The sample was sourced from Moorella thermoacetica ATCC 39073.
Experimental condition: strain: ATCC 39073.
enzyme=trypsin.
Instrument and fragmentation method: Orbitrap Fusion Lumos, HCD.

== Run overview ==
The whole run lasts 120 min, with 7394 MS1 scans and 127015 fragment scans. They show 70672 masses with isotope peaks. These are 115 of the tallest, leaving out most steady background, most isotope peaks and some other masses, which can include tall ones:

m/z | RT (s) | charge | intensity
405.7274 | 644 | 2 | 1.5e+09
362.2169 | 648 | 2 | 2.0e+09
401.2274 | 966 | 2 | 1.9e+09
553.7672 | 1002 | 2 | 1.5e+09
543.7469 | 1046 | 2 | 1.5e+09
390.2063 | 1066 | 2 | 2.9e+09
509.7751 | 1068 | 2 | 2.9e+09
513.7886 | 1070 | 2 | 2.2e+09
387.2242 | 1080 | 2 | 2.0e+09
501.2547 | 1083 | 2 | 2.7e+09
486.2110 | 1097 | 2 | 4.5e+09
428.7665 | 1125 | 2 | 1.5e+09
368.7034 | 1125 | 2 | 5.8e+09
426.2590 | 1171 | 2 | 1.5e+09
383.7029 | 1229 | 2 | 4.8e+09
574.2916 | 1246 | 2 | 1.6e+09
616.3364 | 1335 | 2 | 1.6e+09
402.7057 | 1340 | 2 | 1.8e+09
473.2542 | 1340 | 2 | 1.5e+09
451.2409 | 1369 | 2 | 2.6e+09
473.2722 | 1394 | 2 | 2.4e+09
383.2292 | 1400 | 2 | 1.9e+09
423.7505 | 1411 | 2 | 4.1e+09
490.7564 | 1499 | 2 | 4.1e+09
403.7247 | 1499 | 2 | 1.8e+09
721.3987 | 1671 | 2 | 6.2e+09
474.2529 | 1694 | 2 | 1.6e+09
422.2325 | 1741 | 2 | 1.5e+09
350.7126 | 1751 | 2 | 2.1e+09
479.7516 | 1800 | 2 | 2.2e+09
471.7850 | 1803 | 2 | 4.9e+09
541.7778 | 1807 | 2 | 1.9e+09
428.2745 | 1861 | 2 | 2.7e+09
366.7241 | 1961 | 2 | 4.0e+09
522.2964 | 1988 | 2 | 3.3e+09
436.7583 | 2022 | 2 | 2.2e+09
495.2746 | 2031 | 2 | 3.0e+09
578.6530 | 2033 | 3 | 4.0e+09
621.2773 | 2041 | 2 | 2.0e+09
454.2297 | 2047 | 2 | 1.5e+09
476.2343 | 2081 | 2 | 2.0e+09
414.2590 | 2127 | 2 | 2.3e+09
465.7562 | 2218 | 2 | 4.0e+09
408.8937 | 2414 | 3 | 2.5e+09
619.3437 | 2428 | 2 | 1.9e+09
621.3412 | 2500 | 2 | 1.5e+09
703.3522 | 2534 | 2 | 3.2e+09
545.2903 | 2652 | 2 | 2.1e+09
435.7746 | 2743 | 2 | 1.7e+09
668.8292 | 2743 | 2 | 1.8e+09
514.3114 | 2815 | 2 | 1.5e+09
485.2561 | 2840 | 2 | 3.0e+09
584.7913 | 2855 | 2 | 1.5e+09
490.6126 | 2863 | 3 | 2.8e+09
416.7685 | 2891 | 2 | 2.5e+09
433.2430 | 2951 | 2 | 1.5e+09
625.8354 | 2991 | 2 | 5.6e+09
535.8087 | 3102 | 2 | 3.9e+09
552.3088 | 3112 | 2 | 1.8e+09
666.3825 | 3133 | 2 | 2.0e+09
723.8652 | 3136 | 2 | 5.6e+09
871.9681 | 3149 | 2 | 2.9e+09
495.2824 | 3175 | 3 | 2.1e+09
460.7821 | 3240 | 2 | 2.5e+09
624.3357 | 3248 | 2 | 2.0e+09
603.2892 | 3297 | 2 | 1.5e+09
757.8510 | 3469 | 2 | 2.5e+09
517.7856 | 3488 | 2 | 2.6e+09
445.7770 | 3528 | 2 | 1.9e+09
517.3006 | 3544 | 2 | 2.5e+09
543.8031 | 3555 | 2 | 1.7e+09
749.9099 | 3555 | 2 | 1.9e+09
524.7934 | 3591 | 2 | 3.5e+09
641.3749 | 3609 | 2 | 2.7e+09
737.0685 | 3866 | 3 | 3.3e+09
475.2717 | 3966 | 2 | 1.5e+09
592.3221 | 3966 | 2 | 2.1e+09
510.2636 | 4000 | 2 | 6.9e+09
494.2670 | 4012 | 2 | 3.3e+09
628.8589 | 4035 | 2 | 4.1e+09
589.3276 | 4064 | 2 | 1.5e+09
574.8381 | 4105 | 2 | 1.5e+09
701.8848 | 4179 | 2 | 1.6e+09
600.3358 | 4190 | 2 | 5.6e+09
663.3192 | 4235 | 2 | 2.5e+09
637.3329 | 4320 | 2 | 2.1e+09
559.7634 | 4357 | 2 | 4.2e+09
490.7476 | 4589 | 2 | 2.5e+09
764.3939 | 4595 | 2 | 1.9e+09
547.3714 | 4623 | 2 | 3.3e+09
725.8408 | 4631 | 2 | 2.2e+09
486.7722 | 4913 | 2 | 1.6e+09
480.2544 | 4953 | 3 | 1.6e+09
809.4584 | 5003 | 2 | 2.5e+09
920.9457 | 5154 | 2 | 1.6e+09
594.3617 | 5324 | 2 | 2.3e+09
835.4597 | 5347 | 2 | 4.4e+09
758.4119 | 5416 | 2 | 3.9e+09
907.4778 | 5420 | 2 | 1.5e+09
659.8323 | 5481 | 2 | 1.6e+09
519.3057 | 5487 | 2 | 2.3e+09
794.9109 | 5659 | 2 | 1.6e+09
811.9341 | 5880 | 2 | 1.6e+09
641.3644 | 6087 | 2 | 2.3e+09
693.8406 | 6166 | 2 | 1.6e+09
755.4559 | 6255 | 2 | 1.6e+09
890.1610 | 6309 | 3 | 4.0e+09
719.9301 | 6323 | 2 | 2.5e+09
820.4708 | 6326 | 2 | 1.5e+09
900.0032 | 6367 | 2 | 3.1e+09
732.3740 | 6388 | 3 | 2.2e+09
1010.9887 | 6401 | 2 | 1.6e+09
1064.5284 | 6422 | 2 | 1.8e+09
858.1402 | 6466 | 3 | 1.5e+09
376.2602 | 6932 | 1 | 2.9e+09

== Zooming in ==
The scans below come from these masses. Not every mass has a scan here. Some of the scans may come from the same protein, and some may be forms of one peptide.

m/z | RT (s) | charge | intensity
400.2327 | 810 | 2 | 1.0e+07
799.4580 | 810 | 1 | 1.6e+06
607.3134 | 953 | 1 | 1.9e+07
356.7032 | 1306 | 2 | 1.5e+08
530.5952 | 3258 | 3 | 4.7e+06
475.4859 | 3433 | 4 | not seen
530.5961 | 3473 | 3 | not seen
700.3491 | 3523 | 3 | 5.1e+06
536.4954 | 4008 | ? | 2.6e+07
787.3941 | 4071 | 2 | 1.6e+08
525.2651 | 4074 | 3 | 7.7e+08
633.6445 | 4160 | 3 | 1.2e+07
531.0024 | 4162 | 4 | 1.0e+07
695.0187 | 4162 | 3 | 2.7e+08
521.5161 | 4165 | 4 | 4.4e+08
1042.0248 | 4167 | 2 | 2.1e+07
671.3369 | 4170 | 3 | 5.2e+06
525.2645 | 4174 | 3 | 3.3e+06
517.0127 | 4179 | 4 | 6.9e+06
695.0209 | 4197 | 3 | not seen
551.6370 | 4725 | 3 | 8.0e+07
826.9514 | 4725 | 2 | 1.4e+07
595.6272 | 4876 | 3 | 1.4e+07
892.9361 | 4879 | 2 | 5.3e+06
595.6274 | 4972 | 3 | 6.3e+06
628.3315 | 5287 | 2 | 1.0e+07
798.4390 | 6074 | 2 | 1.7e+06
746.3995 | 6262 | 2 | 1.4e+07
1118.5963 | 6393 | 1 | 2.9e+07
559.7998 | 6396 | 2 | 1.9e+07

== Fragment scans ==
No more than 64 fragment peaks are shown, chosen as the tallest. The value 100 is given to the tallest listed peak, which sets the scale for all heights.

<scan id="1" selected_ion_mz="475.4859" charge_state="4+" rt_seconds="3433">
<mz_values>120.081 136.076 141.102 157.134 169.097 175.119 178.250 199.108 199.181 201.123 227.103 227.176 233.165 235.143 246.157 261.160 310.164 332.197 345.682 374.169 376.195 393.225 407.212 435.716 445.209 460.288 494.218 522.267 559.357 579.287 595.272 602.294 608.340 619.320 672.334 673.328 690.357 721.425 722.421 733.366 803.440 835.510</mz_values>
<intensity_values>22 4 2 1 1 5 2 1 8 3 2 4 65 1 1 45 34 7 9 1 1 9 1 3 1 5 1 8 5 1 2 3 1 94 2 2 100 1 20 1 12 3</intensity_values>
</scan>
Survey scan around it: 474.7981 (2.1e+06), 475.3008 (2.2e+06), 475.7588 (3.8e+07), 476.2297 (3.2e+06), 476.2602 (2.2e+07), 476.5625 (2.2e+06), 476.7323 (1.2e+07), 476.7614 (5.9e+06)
What each peak is:
175.119	y1
246.157	y2
733.366	y7
435.716	y8 2+
595.272	y11 2+
579.287	b6-H2O
120.081	Imm-F
Possible peptides: {"STHALSIFGDHADVMAAR": 0.80}
From: Pyruvate:ferredoxin oxidoreductase (Moth_0064, Q2RMD6), if the peptide is right

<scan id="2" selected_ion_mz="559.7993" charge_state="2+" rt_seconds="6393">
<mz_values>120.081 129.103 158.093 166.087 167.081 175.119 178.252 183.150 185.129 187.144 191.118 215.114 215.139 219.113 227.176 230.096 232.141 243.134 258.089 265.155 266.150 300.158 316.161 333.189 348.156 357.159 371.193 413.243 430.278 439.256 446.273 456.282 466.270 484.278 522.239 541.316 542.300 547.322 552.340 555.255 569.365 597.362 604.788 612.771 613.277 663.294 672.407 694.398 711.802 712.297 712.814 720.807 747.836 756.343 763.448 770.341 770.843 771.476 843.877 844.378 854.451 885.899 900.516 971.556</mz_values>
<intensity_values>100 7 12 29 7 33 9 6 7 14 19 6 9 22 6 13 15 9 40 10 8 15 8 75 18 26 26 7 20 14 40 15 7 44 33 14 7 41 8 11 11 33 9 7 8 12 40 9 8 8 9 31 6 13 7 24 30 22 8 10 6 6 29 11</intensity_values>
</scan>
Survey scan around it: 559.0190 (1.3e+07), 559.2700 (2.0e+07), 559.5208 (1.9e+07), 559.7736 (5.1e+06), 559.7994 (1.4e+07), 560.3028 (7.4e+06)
What each peak is:
166.087	y1
265.155	y2
522.239	y4
185.129	b2
371.193	b4
484.278	b5
597.362	b6
854.451	b8
466.270	b5-H2O
456.282	a5
569.365	a6
300.158	internal GEL
357.159	internal PC[+57.0215]V
413.243	internal GELL
120.081	Imm-F
Possible peptides: {"IAGELLPC[+57.0215]VF": 0.99}
From: Pyruvate:ferredoxin oxidoreductase (Moth_0064, Q2RMD6)

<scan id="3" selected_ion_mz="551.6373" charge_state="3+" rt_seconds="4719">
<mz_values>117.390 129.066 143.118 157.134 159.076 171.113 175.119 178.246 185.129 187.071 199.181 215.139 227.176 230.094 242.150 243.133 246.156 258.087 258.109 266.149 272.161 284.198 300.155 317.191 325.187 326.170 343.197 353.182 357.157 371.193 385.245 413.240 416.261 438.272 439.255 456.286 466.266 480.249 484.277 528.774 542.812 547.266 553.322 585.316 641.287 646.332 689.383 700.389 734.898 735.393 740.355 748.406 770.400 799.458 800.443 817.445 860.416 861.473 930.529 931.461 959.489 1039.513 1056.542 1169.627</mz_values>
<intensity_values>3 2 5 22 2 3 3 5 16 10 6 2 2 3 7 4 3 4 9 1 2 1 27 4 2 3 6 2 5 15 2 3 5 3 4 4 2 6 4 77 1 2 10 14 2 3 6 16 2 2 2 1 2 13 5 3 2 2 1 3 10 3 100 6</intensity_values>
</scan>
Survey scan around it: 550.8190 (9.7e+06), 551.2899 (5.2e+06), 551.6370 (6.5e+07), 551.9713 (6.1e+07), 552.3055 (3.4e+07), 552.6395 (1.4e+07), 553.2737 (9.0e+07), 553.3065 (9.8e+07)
Compared with scan 2, this peptide measures about 534.31 Da heavier. Recurring here: that scan's b2, b4 and b5. Moved by the same mass: scan 2's y1 to 700.389 (y6 here), y2 to 799.458 (y7 here), y4 to 1056.542 (y9 here).
What each peak is:
175.119	y1
246.156	y2
317.191	y3
416.261	y4
553.322	y5
700.389	y6
799.458	y7
959.489	y8
480.249	y8 2+
1056.542	y9
528.774	y9 2+
1169.627	y10
585.316	y10 2+
734.898	y13 2+
185.129	b2
242.150	b3
371.193	b4
484.277	b5
1039.513	y9-NH3
353.182	b4-H2O
466.266	b5-H2O
157.134	a2
343.197	a4
456.286	a5
129.066	internal AG
143.118	internal VA-CO
159.076	internal GE-CO
171.113	internal VA
187.071	internal GE
199.181	internal LL-CO
215.139	internal EL-CO
227.176	internal LL
243.133	internal EL
258.109	internal AGE
300.155	internal GEL
357.157	internal PC[+57.0215]V
413.240	internal GELL
641.287	internal PC[+57.0215]VFH
740.355	internal PC[+57.0215]VFHV
735.393	y13 2+ iso1
Possible peptides: {"IAGELLPC[+57.0215]VFHVAAR": 0.99}
From: Pyruvate:ferredoxin oxidoreductase (Moth_0064, Q2RMD6)

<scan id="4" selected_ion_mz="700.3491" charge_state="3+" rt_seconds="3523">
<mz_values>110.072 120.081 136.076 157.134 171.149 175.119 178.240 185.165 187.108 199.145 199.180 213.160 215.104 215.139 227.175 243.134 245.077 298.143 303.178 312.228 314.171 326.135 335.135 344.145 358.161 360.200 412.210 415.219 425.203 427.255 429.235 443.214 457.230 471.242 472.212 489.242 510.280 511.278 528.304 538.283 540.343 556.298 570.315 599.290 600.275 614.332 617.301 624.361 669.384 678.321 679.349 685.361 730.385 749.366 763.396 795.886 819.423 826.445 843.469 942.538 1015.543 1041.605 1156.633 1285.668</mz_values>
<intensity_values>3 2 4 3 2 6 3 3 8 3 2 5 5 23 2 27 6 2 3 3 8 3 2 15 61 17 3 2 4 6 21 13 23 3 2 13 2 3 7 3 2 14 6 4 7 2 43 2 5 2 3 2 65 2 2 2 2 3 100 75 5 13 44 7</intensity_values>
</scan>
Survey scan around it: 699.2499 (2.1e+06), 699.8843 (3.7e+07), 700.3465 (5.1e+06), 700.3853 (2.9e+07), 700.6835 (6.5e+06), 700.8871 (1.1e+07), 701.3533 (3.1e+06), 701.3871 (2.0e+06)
What each peak is:
175.119	y1
678.321	y6
749.366	y7
685.361	y7-CH4SO
763.396	b8-H2O
157.134	a2
110.072	Imm-H
120.081	Imm-F
Possible peptides: {"ALSTHALSIFGDHADVM[+15.9949]AAR": 0.60}
From: Pyruvate:ferredoxin oxidoreductase (Moth_0064, Q2RMD6), if the peptide is right
Likely co-fragmented peptide: IEDVVLIQEGGAR (2+), giving b2 243.134, y3 303.178, b3 358.161, y4 360.200, b4 457.230, y5 489.242, b5 556.298, y6 617.301, b6 669.384, y7 730.385, y8 843.469, y9 942.538, y10 1041.605, y11 1156.633, y12 1285.668

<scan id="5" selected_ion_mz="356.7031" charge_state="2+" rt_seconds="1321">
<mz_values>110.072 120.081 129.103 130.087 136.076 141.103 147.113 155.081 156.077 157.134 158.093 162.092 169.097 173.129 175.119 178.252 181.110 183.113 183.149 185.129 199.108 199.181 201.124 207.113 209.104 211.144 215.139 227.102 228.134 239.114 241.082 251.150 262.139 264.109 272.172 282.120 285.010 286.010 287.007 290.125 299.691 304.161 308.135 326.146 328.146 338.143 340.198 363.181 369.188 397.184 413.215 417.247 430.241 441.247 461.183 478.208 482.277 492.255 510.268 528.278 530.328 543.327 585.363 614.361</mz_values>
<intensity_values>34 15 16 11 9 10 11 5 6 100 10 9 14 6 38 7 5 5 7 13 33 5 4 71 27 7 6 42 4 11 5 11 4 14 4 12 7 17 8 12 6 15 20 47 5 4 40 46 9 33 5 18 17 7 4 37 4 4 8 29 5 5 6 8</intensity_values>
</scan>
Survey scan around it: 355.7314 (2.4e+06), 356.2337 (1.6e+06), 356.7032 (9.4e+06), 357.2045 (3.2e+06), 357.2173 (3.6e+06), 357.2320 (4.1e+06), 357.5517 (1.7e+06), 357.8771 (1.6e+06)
What each peak is:
340.198	y3
441.247	y4
528.278	y5
185.129	b2
510.268	b5
492.255	b5-H2O
157.134	a2
482.277	a5
308.135	internal STH-H2O
326.146	internal STH
397.184	internal STHA
110.072	Imm-H
Possible peptides: {"ALSTHAL": 0.55}
From: Pyruvate:ferredoxin oxidoreductase (Moth_0064, Q2RMD6), if the peptide is right

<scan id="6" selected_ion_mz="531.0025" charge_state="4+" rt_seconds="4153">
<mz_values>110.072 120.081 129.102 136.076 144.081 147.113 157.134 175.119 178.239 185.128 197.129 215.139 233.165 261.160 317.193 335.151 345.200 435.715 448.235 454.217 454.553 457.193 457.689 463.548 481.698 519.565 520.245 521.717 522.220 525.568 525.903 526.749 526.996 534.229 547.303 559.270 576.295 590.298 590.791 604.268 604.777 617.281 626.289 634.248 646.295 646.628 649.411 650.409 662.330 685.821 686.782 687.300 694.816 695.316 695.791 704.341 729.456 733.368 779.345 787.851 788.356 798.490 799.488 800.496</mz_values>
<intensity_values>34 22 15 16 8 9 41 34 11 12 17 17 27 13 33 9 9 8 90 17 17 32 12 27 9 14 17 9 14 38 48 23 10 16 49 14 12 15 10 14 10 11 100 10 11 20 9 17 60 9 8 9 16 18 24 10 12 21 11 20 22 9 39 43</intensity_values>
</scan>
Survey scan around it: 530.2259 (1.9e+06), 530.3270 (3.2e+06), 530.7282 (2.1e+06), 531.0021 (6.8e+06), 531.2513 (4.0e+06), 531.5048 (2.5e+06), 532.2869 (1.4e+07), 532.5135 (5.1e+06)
What each peak is:
175.119	y1
317.193	y3
448.235	y4
547.303	y5
662.330	y6
733.368	y7
435.715	y8 2+
617.281	y17 3+
646.295	y18 3+
185.128	b2
626.289	b12 2+
694.816	b13 2+
463.548	b13 3+
787.851	b15 2+
525.568	b15 3+
157.134	a2
526.749	precursor-NH3 4+
233.165	internal IF-CO
261.160	internal IF
110.072	Imm-H
120.081	Imm-F
525.903	b15 3+ iso1
526.996	precursor-NH3 4+ iso1
646.628	y18 3+ iso1
695.316	b13 2+ iso1
788.356	b15 2+ iso1
Possible peptides: {"ALSTHALSIFGDHADVMAAR with a calcium ion in place of two protons (+37.947 Da) (unlocalised)": 0.40}
From: Pyruvate:ferredoxin oxidoreductase (Moth_0064, Q2RMD6), if the peptide is right

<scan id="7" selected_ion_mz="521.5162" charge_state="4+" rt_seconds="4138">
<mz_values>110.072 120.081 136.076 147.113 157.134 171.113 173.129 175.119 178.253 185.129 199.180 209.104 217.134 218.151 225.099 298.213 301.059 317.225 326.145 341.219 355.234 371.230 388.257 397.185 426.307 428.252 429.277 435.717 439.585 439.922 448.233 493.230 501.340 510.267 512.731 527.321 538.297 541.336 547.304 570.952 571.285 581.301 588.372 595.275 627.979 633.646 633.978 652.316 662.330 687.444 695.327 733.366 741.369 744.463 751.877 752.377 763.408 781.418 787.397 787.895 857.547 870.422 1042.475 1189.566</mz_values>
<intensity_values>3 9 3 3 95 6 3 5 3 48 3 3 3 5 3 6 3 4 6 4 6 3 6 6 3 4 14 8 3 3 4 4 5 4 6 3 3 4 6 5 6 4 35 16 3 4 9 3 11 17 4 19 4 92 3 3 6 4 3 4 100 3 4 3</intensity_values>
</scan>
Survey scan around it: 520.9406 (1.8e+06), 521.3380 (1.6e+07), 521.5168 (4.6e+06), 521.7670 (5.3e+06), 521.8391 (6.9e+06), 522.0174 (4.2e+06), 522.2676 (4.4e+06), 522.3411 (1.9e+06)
What each peak is:
175.119	y1
448.233	y4
547.304	y5
662.330	y6
733.366	y7
870.422	y8
435.717	y8 2+
493.230	y9 2+
1042.475	y10
595.275	y11 2+
397.185	y11 3+
695.327	y13 2+
751.877	y14 2+
787.397	y15 2+
570.952	y16 3+
633.646	y18 3+
185.129	b2
510.267	b5
581.301	b6
781.418	b8
512.731	y10-H2O 2+
763.408	b8-H2O
157.134	a2
209.104	internal HA
326.145	internal STH
110.072	Imm-H
120.081	Imm-F
571.285	y16 3+ iso1
752.377	y14 2+ iso1
787.895	y15 2+ iso1
Possible peptides: {"ALSTHALSIFGDHADVMAAR": 0.99}
From: Pyruvate:ferredoxin oxidoreductase (Moth_0064, Q2RMD6)

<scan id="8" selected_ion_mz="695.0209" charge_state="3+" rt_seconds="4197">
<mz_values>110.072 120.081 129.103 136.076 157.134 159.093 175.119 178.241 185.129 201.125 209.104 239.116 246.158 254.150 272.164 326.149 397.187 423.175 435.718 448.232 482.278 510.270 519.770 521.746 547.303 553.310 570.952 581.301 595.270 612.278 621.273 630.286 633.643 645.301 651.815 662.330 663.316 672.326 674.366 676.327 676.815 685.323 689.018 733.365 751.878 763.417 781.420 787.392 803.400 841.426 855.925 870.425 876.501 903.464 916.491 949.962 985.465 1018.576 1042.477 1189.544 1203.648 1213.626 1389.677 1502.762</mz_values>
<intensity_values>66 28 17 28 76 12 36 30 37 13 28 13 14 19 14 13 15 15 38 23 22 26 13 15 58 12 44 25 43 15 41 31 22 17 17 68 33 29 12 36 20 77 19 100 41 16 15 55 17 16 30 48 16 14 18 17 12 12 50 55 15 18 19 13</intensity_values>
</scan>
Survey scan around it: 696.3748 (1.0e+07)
Same neutral mass as scan 7, in a different charge state. Shared peaks include that scan's y7, y8, y8 2+, y10, y11 2+, y14 2+, y15 2+ and y18 3+.
What each peak is:
175.119	y1
246.158	y2
448.232	y4
547.303	y5
662.330	y6
733.365	y7
870.425	y8
435.718	y8 2+
985.465	y9
1042.477	y10
521.746	y10 2+
1189.544	y11
595.270	y11 2+
651.815	y12 2+
1389.677	y13
1502.762	y14
751.878	y14 2+
787.392	y15 2+
855.925	y16 2+
949.962	y18 2+
633.643	y18 3+
185.129	b2
272.164	b3
510.270	b5
581.301	b6
781.420	b8
1213.626	b12
645.301	y6-NH3
254.150	b3-H2O
763.417	b8-H2O
876.501	b9-H2O
157.134	a2
553.310	a6
689.018	precursor-H2O 3+
201.125	internal LS
209.104	internal HA
239.116	internal TH
326.149	internal STH
397.187	internal STHA
110.072	Imm-H
120.081	Imm-F
Possible peptides: {"ALSTHALSIFGDHADVMAAR": 0.99}
From: Pyruvate:ferredoxin oxidoreductase (Moth_0064, Q2RMD6)

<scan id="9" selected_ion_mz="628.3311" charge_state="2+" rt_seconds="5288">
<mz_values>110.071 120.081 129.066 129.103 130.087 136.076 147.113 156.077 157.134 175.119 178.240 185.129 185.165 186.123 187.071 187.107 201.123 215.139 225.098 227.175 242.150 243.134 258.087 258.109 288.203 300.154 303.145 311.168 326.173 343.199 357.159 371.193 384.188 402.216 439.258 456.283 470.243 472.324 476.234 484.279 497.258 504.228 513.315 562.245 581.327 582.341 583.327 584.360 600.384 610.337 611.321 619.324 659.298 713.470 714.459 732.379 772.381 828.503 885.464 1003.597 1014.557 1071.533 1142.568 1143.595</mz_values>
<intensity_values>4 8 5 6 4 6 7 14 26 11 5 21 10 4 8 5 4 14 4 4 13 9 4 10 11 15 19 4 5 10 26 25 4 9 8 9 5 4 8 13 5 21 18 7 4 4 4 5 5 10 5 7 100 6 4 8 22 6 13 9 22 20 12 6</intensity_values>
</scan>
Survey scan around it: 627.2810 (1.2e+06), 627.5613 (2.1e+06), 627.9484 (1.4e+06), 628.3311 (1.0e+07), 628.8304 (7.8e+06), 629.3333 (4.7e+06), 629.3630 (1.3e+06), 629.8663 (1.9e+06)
Relative to scan 2, this peptide measures about 137.06 Da heavier. The peaks in common include that scan's b2, b4 and b5. Shifted by that mass: scan 2's y1 to 303.145 (y2 here), y2 to 402.216 (y3 here), y4 to 659.298 (y5 here).
What each peak is:
156.077	y1
303.145	y2
402.216	y3
562.245	y4
659.298	y5
772.381	y6
885.464	y7
1071.533	y9
1142.568	y10
185.129	b2
242.150	b3
371.193	b4
484.279	b5
157.134	a2
343.199	a4
456.283	a5
619.324	precursor-H2O 2+
129.066	internal AG
187.071	internal GE
215.139	internal EL-CO
227.175	internal LL
243.134	internal EL
258.109	internal AGE
300.154	internal GEL
357.159	internal PC[+57.0215]V
470.243	internal LPC[+57.0215]V
504.228	internal PC[+57.0215]VF
110.071	Imm-H
120.081	Imm-F
Possible peptides: {"IAGELLPC[+57.0215]VFH": 0.99}
From: Pyruvate:ferredoxin oxidoreductase (Moth_0064, Q2RMD6)

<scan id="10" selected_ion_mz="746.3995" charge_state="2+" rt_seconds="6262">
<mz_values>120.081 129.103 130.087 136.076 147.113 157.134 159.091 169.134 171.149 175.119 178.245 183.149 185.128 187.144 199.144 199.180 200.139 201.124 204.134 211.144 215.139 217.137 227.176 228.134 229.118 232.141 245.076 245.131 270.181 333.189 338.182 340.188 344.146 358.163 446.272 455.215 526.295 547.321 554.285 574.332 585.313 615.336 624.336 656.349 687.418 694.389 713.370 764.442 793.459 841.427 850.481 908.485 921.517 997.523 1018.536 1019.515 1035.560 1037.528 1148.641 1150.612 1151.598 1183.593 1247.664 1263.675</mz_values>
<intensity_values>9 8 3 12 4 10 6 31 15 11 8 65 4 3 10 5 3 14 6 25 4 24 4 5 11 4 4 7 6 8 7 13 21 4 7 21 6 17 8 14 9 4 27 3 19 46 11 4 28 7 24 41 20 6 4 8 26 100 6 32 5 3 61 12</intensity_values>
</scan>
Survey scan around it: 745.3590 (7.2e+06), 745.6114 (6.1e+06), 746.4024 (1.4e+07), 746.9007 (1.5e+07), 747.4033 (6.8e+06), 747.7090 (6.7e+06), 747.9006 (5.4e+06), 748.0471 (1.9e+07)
What each peak is:
175.119	y1
232.141	y2
1035.560	y9
1150.612	y10
1263.675	y11
229.118	b2
1018.536	y9-NH3
201.124	a2
136.076	Imm-Y
159.091	Imm-W
Possible peptides: {"VELDVGWKAVYGR": 0.30}
From: DNA topoisomerase (topB, A0A1J5JPQ1, Neomoorella thermoacetica), if the peptide is right

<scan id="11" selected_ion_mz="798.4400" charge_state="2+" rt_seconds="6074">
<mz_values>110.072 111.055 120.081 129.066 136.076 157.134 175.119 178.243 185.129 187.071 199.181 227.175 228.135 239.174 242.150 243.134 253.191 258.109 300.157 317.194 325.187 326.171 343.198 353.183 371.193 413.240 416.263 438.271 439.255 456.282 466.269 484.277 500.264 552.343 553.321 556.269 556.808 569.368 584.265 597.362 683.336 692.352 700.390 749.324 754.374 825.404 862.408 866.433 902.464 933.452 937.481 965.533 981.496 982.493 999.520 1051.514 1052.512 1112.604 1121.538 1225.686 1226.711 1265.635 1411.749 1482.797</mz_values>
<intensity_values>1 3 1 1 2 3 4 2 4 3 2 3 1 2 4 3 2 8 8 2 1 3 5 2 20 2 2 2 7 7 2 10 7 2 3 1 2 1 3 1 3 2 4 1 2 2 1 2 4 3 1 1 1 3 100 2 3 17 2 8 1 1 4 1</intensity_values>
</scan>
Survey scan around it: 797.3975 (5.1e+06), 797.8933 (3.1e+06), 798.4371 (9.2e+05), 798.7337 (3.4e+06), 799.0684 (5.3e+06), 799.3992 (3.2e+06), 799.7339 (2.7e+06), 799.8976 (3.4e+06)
Relative to scan 3, the neutral mass is about 57.02 Da lighter. Recurring here: that scan's b3, b4, b5, y1, y3, y4, y5 and y6. Shifted by that mass, divided by the ion's charge: that scan's y8 to 902.464, y9 to 999.520, y9 2+ to 500.264, y10 to 1112.604, y10 2+ to 556.808.
What each peak is:
175.119	y1
317.194	y3
416.263	y4
553.321	y5
700.390	y6
902.464	y8
999.520	y9
500.264	y9 2+
1112.604	y10
556.808	y10 2+
1225.686	y11
1411.749	y13
1482.797	y14
185.129	b2
242.150	b3
371.193	b4
484.277	b5
597.362	b6
982.493	y9-NH3
353.183	b4-H2O
466.269	b5-H2O
157.134	a2
343.198	a4
456.282	a5
569.368	a6
129.066	internal AG
187.071	internal GE
199.181	internal LL-CO
227.175	internal LL
243.134	internal EL
258.109	internal AGE
300.157	internal GEL
413.240	internal GELL
584.265	internal PCVFH
683.336	internal PCVFHV
110.072	Imm-H
120.081	Imm-F
Possible peptides: {"IAGELLPCVFHVAAR": 0.99}
From: Pyruvate:ferredoxin oxidoreductase (Moth_0064, Q2RMD6)

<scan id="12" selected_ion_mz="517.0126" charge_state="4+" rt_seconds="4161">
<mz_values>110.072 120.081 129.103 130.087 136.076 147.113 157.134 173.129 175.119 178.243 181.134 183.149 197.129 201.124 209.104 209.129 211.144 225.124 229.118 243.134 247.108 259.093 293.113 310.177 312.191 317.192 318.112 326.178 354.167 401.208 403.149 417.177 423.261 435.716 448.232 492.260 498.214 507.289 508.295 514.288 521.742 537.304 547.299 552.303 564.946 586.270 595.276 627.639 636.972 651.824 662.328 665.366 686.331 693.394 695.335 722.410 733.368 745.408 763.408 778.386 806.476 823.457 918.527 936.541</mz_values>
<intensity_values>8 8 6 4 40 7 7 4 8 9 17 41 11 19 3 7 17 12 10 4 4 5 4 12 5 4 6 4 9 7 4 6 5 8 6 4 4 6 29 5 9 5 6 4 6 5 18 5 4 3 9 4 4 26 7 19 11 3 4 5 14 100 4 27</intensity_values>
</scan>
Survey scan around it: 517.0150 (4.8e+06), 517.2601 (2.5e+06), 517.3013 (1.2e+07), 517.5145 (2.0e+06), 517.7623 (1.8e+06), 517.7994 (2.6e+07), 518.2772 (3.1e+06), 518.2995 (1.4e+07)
Against scan 7, the neutral mass is about 18.01 Da lighter. The peaks in common include scan 7's y1, y4, y5, y6, y7, y8 2+ and y11 2+. Shifted by that mass, divided by the ion's charge: that scan's b8 to 763.408, y13 2+ to 686.331, y15 2+ to 778.386, y16 3+ to 564.946, y18 3+ to 627.639.
What each peak is:
175.119	y1
317.192	y3
448.232	y4
547.299	y5
662.328	y6
733.368	y7
435.716	y8 2+
521.742	y10 2+
595.276	y11 2+
651.824	y12 2+
686.331	y13 2+
778.386	y15 2+
564.946	y16 3+
627.639	y18 3+
763.408	b8
586.270	y11-H2O 2+
492.260	b5-H2O
745.408	b8-H2O
157.134	a2
417.177	internal ADVM
110.072	Imm-H
120.081	Imm-F
Possible peptides: {"ALSTHALS[-18.0106]IFGDHADVMAAR": 0.50, "ALST[-18.0106]HALSIFGDHADVMAAR": 0.20, "ALS[-18.0106]THALSIFGDHADVMAAR": 0.15}
The site of the modification is ambiguous.
From: Pyruvate:ferredoxin oxidoreductase (Moth_0064, Q2RMD6)

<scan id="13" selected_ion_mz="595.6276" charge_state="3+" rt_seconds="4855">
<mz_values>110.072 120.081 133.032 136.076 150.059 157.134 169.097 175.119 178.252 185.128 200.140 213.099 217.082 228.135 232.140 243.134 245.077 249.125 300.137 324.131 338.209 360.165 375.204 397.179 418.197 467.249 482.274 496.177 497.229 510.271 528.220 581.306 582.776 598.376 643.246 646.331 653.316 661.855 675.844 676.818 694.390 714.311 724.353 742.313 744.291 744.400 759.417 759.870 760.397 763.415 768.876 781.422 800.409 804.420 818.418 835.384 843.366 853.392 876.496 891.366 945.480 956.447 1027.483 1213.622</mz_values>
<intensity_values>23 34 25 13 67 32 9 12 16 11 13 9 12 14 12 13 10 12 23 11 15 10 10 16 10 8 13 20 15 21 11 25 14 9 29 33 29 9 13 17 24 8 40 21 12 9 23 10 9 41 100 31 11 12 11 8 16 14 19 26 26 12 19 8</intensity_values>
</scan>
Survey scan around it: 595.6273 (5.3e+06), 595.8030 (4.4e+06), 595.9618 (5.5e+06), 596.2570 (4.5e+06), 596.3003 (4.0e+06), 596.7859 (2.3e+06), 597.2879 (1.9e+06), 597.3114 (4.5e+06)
Relative to scan 7, this peptide measures about 298.17 Da lighter. The peaks in common include that scan's b2, b5, b6 and b8. Moved by the same mass: that scan's y4 to 150.059 (y1 here), y5 to 249.125 (y2 here), y10 to 744.291 (y7 here).
What each peak is:
150.059	y1
249.125	y2
744.291	y7
891.366	y8
185.128	b2
510.271	b5
581.306	b6
694.390	b7
781.422	b8
1213.622	b12
675.844	b13 2+
768.876	b15 2+
818.418	b16 2+
763.415	b8-H2O
876.496	b9-H2O
759.870	b15-H2O 2+
157.134	a2
482.274	a5
324.131	internal DHA
110.072	Imm-H
120.081	Imm-F
Possible peptides: {"ALSTHALSIFGDHADVM": 0.99}
From: Pyruvate:ferredoxin oxidoreductase (Moth_0064, Q2RMD6)

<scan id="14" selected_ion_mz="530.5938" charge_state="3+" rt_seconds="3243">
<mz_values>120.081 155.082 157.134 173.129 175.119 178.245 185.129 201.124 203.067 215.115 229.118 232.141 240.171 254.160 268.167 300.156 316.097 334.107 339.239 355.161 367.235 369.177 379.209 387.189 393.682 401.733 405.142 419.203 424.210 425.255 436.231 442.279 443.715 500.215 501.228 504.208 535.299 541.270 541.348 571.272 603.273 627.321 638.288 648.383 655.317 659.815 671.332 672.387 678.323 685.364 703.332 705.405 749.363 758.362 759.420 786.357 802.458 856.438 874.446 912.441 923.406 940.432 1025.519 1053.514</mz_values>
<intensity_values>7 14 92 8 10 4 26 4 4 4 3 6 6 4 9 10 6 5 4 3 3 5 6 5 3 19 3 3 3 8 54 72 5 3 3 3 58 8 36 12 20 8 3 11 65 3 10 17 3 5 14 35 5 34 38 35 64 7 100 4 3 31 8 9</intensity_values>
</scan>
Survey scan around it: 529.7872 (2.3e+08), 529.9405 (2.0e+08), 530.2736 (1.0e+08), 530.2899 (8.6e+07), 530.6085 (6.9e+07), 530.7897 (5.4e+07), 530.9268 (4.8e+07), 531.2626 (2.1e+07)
Against scan 8, the neutral mass is about 493.28 Da lighter. The peaks in common include that scan's b2 and y1. Shifted by that mass, divided by the ion's charge: scan 8's y18 2+ to 703.332 (y13 2+ here).
What each peak is:
175.119	y1
678.323	y6
749.363	y7
443.715	y8 2+
501.228	y9 2+
603.273	y11 2+
659.815	y12 2+
703.332	y13 2+
185.129	b2
685.364	y7-CH4SO
571.272	y11-CH4SO 2+
671.332	y13-CH4SO 2+
367.235	b4-H2O
157.134	a2
120.081	Imm-F
Possible peptides: {"ALSIFGDHADVM[+15.9949]AAR": 0.85}
From: Pyruvate:ferredoxin oxidoreductase (Moth_0064, Q2RMD6)

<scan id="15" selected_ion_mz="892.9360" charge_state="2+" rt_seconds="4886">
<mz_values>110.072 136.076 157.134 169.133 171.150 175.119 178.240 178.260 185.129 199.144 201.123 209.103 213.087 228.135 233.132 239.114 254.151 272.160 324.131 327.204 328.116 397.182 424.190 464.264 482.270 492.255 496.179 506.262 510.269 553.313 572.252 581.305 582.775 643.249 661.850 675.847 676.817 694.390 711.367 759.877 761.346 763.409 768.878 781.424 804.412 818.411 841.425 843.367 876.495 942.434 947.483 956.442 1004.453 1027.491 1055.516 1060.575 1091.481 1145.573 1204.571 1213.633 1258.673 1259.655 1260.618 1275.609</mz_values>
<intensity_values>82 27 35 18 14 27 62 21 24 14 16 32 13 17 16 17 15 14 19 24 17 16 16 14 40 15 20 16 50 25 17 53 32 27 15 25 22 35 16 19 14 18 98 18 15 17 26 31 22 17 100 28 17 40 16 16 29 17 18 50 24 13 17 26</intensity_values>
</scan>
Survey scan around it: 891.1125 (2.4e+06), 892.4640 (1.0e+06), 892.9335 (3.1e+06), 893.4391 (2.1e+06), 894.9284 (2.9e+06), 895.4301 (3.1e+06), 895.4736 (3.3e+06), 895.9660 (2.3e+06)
Same neutral mass as scan 13, at another charge. The peaks in common include that scan's b5, b6, b7, b8, b12, b13 2+, b15 2+ and b16 2+.
What each peak is:
572.252	y5
1004.453	y9
1091.481	y10
1204.571	y11
1275.609	y12
185.129	b2
272.160	b3
510.269	b5
581.305	b6
694.390	b7
781.424	b8
1213.633	b12
675.847	b13 2+
711.367	b14 2+
768.878	b15 2+
818.411	b16 2+
254.151	b3-H2O
492.255	b5-H2O
763.409	b8-H2O
876.495	b9-H2O
759.877	b15-H2O 2+
157.134	a2
482.270	a5
553.313	a6
201.123	internal LS
209.103	internal HA
239.114	internal TH
324.131	internal DHA
397.182	internal STHA
110.072	Imm-H
Possible peptides: {"ALSTHALSIFGDHADVM": 0.99}
From: Pyruvate:ferredoxin oxidoreductase (Moth_0064, Q2RMD6)

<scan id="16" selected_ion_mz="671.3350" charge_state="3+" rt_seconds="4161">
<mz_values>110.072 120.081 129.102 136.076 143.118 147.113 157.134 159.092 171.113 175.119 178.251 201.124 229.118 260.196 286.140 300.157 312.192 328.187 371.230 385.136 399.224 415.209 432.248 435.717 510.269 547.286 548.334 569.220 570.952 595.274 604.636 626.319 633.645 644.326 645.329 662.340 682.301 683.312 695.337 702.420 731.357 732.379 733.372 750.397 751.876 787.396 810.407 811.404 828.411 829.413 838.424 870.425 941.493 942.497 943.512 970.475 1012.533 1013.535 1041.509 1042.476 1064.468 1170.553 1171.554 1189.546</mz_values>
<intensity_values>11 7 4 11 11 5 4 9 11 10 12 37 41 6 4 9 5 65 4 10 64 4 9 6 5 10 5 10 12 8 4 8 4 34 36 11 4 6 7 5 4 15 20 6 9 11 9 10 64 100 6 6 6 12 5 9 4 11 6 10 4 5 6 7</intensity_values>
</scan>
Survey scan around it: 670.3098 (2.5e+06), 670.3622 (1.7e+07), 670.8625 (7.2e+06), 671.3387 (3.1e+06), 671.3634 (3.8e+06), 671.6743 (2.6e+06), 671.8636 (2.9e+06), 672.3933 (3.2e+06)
Against scan 7, this peptide measures about 71.05 Da lighter. Shared peaks include scan 7's y8 2+, y10, y11 2+, y13 2+, y14 2+, y15 2+, y16 3+ and y18 3+.
What each peak is:
175.119	y1
733.372	y7
870.425	y8
435.717	y8 2+
1042.476	y10
1189.546	y11
595.274	y11 2+
695.337	y13 2+
751.876	y14 2+
787.396	y15 2+
570.952	y16 3+
604.636	y17 3+
633.645	y18 3+
201.124	b2
510.269	b5
644.326	y6-H2O
286.140	internal ADV
110.072	Imm-H
120.081	Imm-F
Possible peptides: {"LSTHALSIFGDHADVMAAR": 0.90}
From: Pyruvate:ferredoxin oxidoreductase (Moth_0064, Q2RMD6)

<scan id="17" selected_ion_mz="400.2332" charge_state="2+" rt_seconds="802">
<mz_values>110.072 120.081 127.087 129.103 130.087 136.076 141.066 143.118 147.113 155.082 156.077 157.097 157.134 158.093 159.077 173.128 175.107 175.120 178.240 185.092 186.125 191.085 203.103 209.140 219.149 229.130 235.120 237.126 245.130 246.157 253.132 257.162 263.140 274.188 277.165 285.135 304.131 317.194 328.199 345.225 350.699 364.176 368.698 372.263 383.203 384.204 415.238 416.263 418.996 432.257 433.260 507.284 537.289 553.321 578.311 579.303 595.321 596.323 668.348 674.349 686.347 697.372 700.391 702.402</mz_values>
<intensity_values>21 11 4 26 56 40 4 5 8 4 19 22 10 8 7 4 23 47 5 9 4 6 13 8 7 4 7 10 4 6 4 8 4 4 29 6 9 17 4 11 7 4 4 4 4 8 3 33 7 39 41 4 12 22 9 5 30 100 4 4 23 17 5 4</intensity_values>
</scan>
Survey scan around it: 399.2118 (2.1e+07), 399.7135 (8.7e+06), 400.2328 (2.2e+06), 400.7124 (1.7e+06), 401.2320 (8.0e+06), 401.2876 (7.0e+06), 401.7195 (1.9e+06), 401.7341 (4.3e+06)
Against scan 11, this peptide measures about 796.41 Da lighter. Recurring here: that scan's y1, y3, y4, y5 and y6.
What each peak is:
175.120	y1
246.157	y2
317.194	y3
416.263	y4
553.321	y5
277.165	y5 2+
700.391	y6
350.699	y6 2+
384.204	b3
158.093	y1-NH3
219.149	a2
110.072	Imm-H
120.081	Imm-F
Possible peptides: {"VFHVAAR": 0.99}
From: Pyruvate:ferredoxin oxidoreductase (Moth_0064, Q2RMD6)

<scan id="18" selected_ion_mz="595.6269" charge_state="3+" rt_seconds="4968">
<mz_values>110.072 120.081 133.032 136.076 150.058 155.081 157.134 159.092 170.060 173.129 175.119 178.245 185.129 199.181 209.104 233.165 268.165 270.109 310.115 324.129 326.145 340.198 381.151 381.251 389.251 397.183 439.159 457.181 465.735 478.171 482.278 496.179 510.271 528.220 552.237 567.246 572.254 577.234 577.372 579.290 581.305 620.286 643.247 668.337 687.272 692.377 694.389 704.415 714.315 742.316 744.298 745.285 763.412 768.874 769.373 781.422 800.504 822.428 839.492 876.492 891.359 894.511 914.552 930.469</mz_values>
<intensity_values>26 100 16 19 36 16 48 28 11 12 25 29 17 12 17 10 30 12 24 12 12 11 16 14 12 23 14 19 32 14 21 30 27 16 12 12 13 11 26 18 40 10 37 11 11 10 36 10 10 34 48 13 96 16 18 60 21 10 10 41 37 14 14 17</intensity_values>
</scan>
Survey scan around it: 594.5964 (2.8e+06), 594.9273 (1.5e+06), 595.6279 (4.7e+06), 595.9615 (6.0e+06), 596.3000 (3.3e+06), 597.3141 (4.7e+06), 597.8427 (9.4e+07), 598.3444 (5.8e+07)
Same neutral mass as scan 15, at another charge. Shared peaks include that scan's b2, b5, b6, b7, b8, b15 2+ and y5.
What each peak is:
150.058	y1
572.254	y5
687.272	y6
744.298	y7
891.359	y8
185.129	b2
510.271	b5
581.305	b6
694.389	b7
781.422	b8
894.511	b9
768.874	b15 2+
763.412	b8-H2O
876.492	b9-H2O
157.134	a2
209.104	internal HA
310.115	internal GDH
324.129	internal DHA
326.145	internal STH
381.151	internal GDHA
397.183	internal STHA
439.159	internal DHAD
457.181	internal FGDH
110.072	Imm-H
120.081	Imm-F
769.373	b15 2+ iso1
Possible peptides: {"ALSTHALSIFGDHADVM": 0.99}
From: Pyruvate:ferredoxin oxidoreductase (Moth_0064, Q2RMD6)

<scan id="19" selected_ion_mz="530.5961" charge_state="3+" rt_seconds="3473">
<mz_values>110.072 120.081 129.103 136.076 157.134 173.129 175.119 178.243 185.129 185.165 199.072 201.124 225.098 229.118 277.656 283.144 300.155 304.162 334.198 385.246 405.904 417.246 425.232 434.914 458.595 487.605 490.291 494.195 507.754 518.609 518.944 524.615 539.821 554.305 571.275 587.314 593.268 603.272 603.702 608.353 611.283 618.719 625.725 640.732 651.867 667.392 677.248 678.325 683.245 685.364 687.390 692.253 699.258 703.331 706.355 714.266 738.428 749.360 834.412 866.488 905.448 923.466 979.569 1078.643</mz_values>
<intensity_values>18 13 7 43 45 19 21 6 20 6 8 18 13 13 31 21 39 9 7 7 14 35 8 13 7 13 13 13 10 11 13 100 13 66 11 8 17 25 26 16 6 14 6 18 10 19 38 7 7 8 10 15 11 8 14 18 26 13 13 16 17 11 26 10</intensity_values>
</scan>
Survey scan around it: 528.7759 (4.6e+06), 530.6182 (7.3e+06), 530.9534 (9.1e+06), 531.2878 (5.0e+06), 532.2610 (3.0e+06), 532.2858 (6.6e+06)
Same precursor as scan 14, but 4 min later. Shared peaks include scan 14's b2, y1, y6, y7, y11 2+ and y13 2+.
What each peak is:
175.119	y1
678.325	y6
749.360	y7
603.272	y11 2+
703.331	y13 2+
185.129	b2
385.246	b4
685.364	y7-CH4SO
571.275	y11-CH4SO 2+
157.134	a2
110.072	Imm-H
120.081	Imm-F
Possible peptides: {"ALSIFGDHADVM[+15.9949]AAR": 0.65}
From: Pyruvate:ferredoxin oxidoreductase (Moth_0064, Q2RMD6), if the peptide is right

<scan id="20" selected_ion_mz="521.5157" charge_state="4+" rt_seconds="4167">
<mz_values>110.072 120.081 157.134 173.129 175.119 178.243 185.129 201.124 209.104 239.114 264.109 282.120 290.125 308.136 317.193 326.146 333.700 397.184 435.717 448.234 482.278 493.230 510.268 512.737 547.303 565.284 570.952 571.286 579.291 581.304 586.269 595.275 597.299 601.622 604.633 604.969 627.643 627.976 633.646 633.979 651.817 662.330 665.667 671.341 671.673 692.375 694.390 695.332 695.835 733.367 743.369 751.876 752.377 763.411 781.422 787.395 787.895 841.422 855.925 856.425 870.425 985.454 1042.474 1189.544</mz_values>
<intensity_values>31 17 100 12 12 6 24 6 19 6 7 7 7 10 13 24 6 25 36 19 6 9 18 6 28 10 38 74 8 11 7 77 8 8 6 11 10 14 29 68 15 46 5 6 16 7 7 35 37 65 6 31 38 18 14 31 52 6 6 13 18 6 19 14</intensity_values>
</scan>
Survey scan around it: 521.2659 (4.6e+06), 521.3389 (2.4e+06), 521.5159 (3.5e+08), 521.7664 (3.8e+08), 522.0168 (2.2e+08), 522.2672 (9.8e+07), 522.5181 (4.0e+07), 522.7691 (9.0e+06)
Same precursor as scan 7 and at about the same time. Shared peaks include scan 7's y10, y11 2+, y11 3+, y13 2+, y14 2+, y15 2+, y16 3+ and y18 3+.
What each peak is:
175.119	y1
317.193	y3
448.234	y4
547.303	y5
662.330	y6
733.367	y7
870.425	y8
435.717	y8 2+
985.454	y9
493.230	y9 2+
1042.474	y10
1189.544	y11
595.275	y11 2+
397.184	y11 3+
651.817	y12 2+
695.332	y13 2+
751.876	y14 2+
787.395	y15 2+
855.925	y16 2+
570.952	y16 3+
604.633	y17 3+
633.646	y18 3+
671.341	y19 3+
185.129	b2
510.268	b5
581.304	b6
694.390	b7
781.422	b8
512.737	y10-H2O 2+
586.269	y11-H2O 2+
743.369	y14-NH3 2+
763.411	b8-H2O
157.134	a2
173.129	internal LS-CO
201.124	internal LS
209.104	internal HA
239.114	internal TH
308.136	internal STH-H2O
326.146	internal STH
110.072	Imm-H
120.081	Imm-F
571.286	y16 3+ iso1
604.969	y17 3+ iso1
695.835	y13 2+ iso1
752.377	y14 2+ iso1
787.895	y15 2+ iso1
Possible peptides: {"ALSTHALSIFGDHADVMAAR": 0.99}
From: Pyruvate:ferredoxin oxidoreductase (Moth_0064, Q2RMD6)

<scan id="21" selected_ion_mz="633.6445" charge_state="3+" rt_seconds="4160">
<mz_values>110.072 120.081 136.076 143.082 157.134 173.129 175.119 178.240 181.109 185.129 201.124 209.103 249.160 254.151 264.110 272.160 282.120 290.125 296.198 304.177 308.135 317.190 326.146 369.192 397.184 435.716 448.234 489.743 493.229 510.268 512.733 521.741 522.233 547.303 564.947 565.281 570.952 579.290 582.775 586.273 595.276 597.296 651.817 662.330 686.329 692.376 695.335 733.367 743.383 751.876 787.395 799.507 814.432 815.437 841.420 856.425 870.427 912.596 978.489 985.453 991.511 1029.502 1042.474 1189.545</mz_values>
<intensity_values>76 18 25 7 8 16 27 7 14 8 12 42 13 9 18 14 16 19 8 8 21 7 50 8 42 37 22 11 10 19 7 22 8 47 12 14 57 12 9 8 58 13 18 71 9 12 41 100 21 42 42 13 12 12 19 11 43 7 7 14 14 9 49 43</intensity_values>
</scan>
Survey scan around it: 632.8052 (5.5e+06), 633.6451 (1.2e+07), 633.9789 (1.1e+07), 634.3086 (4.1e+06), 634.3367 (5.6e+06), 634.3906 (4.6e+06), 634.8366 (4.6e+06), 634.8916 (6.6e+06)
Relative to scan 16, this peptide measures about 113.07 Da lighter. Shared peaks include that scan's y8 2+, y10, y11, y11 2+, y13 2+, y14 2+, y15 2+ and y16 3+.
What each peak is:
175.119	y1
317.190	y3
448.234	y4
547.303	y5
662.330	y6
733.367	y7
870.427	y8
435.716	y8 2+
985.453	y9
493.229	y9 2+
1042.474	y10
521.741	y10 2+
1189.545	y11
595.276	y11 2+
651.817	y12 2+
695.335	y13 2+
751.876	y14 2+
787.395	y15 2+
570.952	y16 3+
326.146	b3
397.184	b4
510.268	b5
597.296	b6
1029.502	b10
512.733	y10-H2O 2+
586.273	y11-H2O 2+
686.329	y13-H2O 2+
308.135	b3-H2O
579.290	b6-H2O
692.376	b7-H2O
143.082	internal AA
157.134	internal AL-CO
173.129	internal LS-CO
181.109	internal HA-CO
185.129	internal AL
201.124	internal LS
209.103	internal HA
254.151	internal ALS-H2O
272.160	internal ALS
110.072	Imm-H
120.081	Imm-F
Possible peptides: {"STHALSIFGDHADVMAAR": 0.99}
From: Pyruvate:ferredoxin oxidoreductase (Moth_0064, Q2RMD6)

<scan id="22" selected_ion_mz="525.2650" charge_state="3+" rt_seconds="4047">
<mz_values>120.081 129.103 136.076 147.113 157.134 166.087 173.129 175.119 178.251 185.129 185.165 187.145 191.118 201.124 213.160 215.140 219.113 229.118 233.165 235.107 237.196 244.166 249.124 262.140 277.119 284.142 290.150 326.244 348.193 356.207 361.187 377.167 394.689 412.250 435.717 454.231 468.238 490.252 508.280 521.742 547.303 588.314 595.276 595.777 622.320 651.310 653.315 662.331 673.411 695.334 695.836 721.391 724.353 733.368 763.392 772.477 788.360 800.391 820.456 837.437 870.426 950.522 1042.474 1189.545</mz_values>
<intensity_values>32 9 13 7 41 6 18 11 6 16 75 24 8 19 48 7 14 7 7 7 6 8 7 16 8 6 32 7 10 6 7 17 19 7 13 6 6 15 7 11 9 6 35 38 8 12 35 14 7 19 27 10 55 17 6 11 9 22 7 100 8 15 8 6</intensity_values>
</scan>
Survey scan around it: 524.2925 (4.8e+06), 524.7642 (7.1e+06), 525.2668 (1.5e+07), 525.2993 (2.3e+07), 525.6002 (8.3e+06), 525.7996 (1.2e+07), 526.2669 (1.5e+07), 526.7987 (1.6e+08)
Against scan 14, this peptide measures about 15.99 Da lighter. The peaks in common include scan 14's b2 and y1. Moved by the same mass, divided by the ion's charge: that scan's y6 to 662.331, y7 to 733.368, y8 2+ to 435.717, y11 2+ to 595.276, y13 2+ to 695.334.
What each peak is:
175.119	y1
547.303	y5
662.331	y6
733.368	y7
870.426	y8
435.717	y8 2+
1042.474	y10
521.742	y10 2+
1189.545	y11
595.276	y11 2+
695.334	y13 2+
185.129	b2
157.134	a2
244.166	a3
348.193	internal SIF
120.081	Imm-F
595.777	y11 2+ iso1
695.836	y13 2+ iso1
Possible peptides: {"ALSIFGDHADVMAAR": 0.99}
From: Pyruvate:ferredoxin oxidoreductase (Moth_0064, Q2RMD6)

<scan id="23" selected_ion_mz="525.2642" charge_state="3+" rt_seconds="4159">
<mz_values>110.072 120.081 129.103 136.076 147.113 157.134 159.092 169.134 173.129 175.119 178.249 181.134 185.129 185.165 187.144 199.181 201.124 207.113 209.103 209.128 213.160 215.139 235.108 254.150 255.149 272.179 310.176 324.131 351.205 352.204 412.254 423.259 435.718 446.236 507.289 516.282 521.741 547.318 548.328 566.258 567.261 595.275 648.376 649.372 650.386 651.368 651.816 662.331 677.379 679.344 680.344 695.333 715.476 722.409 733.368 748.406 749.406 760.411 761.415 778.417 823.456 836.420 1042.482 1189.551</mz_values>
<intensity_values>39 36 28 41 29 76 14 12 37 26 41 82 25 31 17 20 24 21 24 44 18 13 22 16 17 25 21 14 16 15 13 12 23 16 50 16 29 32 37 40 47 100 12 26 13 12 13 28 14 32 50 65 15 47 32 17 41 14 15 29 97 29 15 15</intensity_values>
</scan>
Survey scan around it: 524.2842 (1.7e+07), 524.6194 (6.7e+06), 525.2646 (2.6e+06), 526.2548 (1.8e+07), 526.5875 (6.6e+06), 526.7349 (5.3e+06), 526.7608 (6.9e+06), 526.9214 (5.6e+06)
Same precursor as scan 22, but 2 min later. Recurring here: that scan's y6, y7, y8 2+, y10, y10 2+, y11, y11 2+ and y13 2+.
What each peak is:
175.119	y1
662.331	y6
733.368	y7
435.718	y8 2+
1042.482	y10
521.741	y10 2+
1189.551	y11
595.275	y11 2+
651.816	y12 2+
695.333	y13 2+
185.129	b2
254.150	b3-H2O
157.134	a2
324.131	internal DHA
110.072	Imm-H
120.081	Imm-F
Possible peptides: {"ALSIFGDHADVMAAR": 0.99}
From: Pyruvate:ferredoxin oxidoreductase (Moth_0064, Q2RMD6)

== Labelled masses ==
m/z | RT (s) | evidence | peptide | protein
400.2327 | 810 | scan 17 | VFHVAAR | Moth_0064
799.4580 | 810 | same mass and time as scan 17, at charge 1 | VFHVAAR | Moth_0064
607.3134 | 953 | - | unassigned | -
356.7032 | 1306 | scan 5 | ALSTHAL (uncertain) | Moth_0064, if the peptide is right
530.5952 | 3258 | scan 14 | ALSIFGDHADVM[+15.9949]AAR | Moth_0064
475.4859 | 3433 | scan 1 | STHALSIFGDHADVMAAR (uncertain) | Moth_0064, if the peptide is right
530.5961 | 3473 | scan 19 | ALSIFGDHADVM[+15.9949]AAR (uncertain) | Moth_0064, if the peptide is right
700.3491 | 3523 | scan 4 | ALSTHALSIFGDHADVM[+15.9949]AAR (uncertain) | Moth_0064, if the peptide is right
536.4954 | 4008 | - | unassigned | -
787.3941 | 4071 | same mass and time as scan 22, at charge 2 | ALSIFGDHADVMAAR | Moth_0064
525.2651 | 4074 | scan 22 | ALSIFGDHADVMAAR | Moth_0064
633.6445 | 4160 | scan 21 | STHALSIFGDHADVMAAR | Moth_0064
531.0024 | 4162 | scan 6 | ALSTHALSIFGDHADVMAAR plus a calcium ion in place of two protons (+37.947 Da), site not determined (only a guess) | Moth_0064, if the peptide is right
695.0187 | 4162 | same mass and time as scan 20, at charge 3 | ALSTHALSIFGDHADVMAAR | Moth_0064
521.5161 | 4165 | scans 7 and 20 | ALSTHALSIFGDHADVMAAR | Moth_0064
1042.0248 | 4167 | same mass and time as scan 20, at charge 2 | ALSTHALSIFGDHADVMAAR | Moth_0064
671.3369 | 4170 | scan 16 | LSTHALSIFGDHADVMAAR | Moth_0064
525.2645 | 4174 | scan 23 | ALSIFGDHADVMAAR | Moth_0064
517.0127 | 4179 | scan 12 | ALSTHALS[-18.0106]IFGDHADVMAAR (site uncertain) | Moth_0064
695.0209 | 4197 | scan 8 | ALSTHALSIFGDHADVMAAR | Moth_0064
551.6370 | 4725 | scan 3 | IAGELLPC[+57.0215]VFHVAAR | Moth_0064
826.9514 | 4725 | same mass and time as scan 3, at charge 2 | IAGELLPC[+57.0215]VFHVAAR | Moth_0064
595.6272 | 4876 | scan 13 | ALSTHALSIFGDHADVM | Moth_0064
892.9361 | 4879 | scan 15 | ALSTHALSIFGDHADVM | Moth_0064
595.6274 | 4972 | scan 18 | ALSTHALSIFGDHADVM | Moth_0064
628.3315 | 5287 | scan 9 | IAGELLPC[+57.0215]VFH | Moth_0064
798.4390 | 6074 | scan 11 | IAGELLPCVFHVAAR | Moth_0064
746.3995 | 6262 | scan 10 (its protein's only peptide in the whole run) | VELDVGWKAVYGR (only a guess) | topB, if the peptide is right (rests on one peptide)
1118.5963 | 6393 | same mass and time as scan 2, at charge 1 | IAGELLPC[+57.0215]VF | Moth_0064
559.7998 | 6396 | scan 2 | IAGELLPC[+57.0215]VF | Moth_0064

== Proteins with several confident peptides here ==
- Scans 2, 3, 7, 8, 9, 11, 12, 13, 14, 15, 16, 17, 18, 20, 21, 22 and 23: 9 peptides of Pyruvate:ferredoxin oxidoreductase (Moth_0064, Q2RMD6). These scans cover residues 98-132 of its 1171 residues. Scans 1, 4, 5, 6 and 19 may belong here too.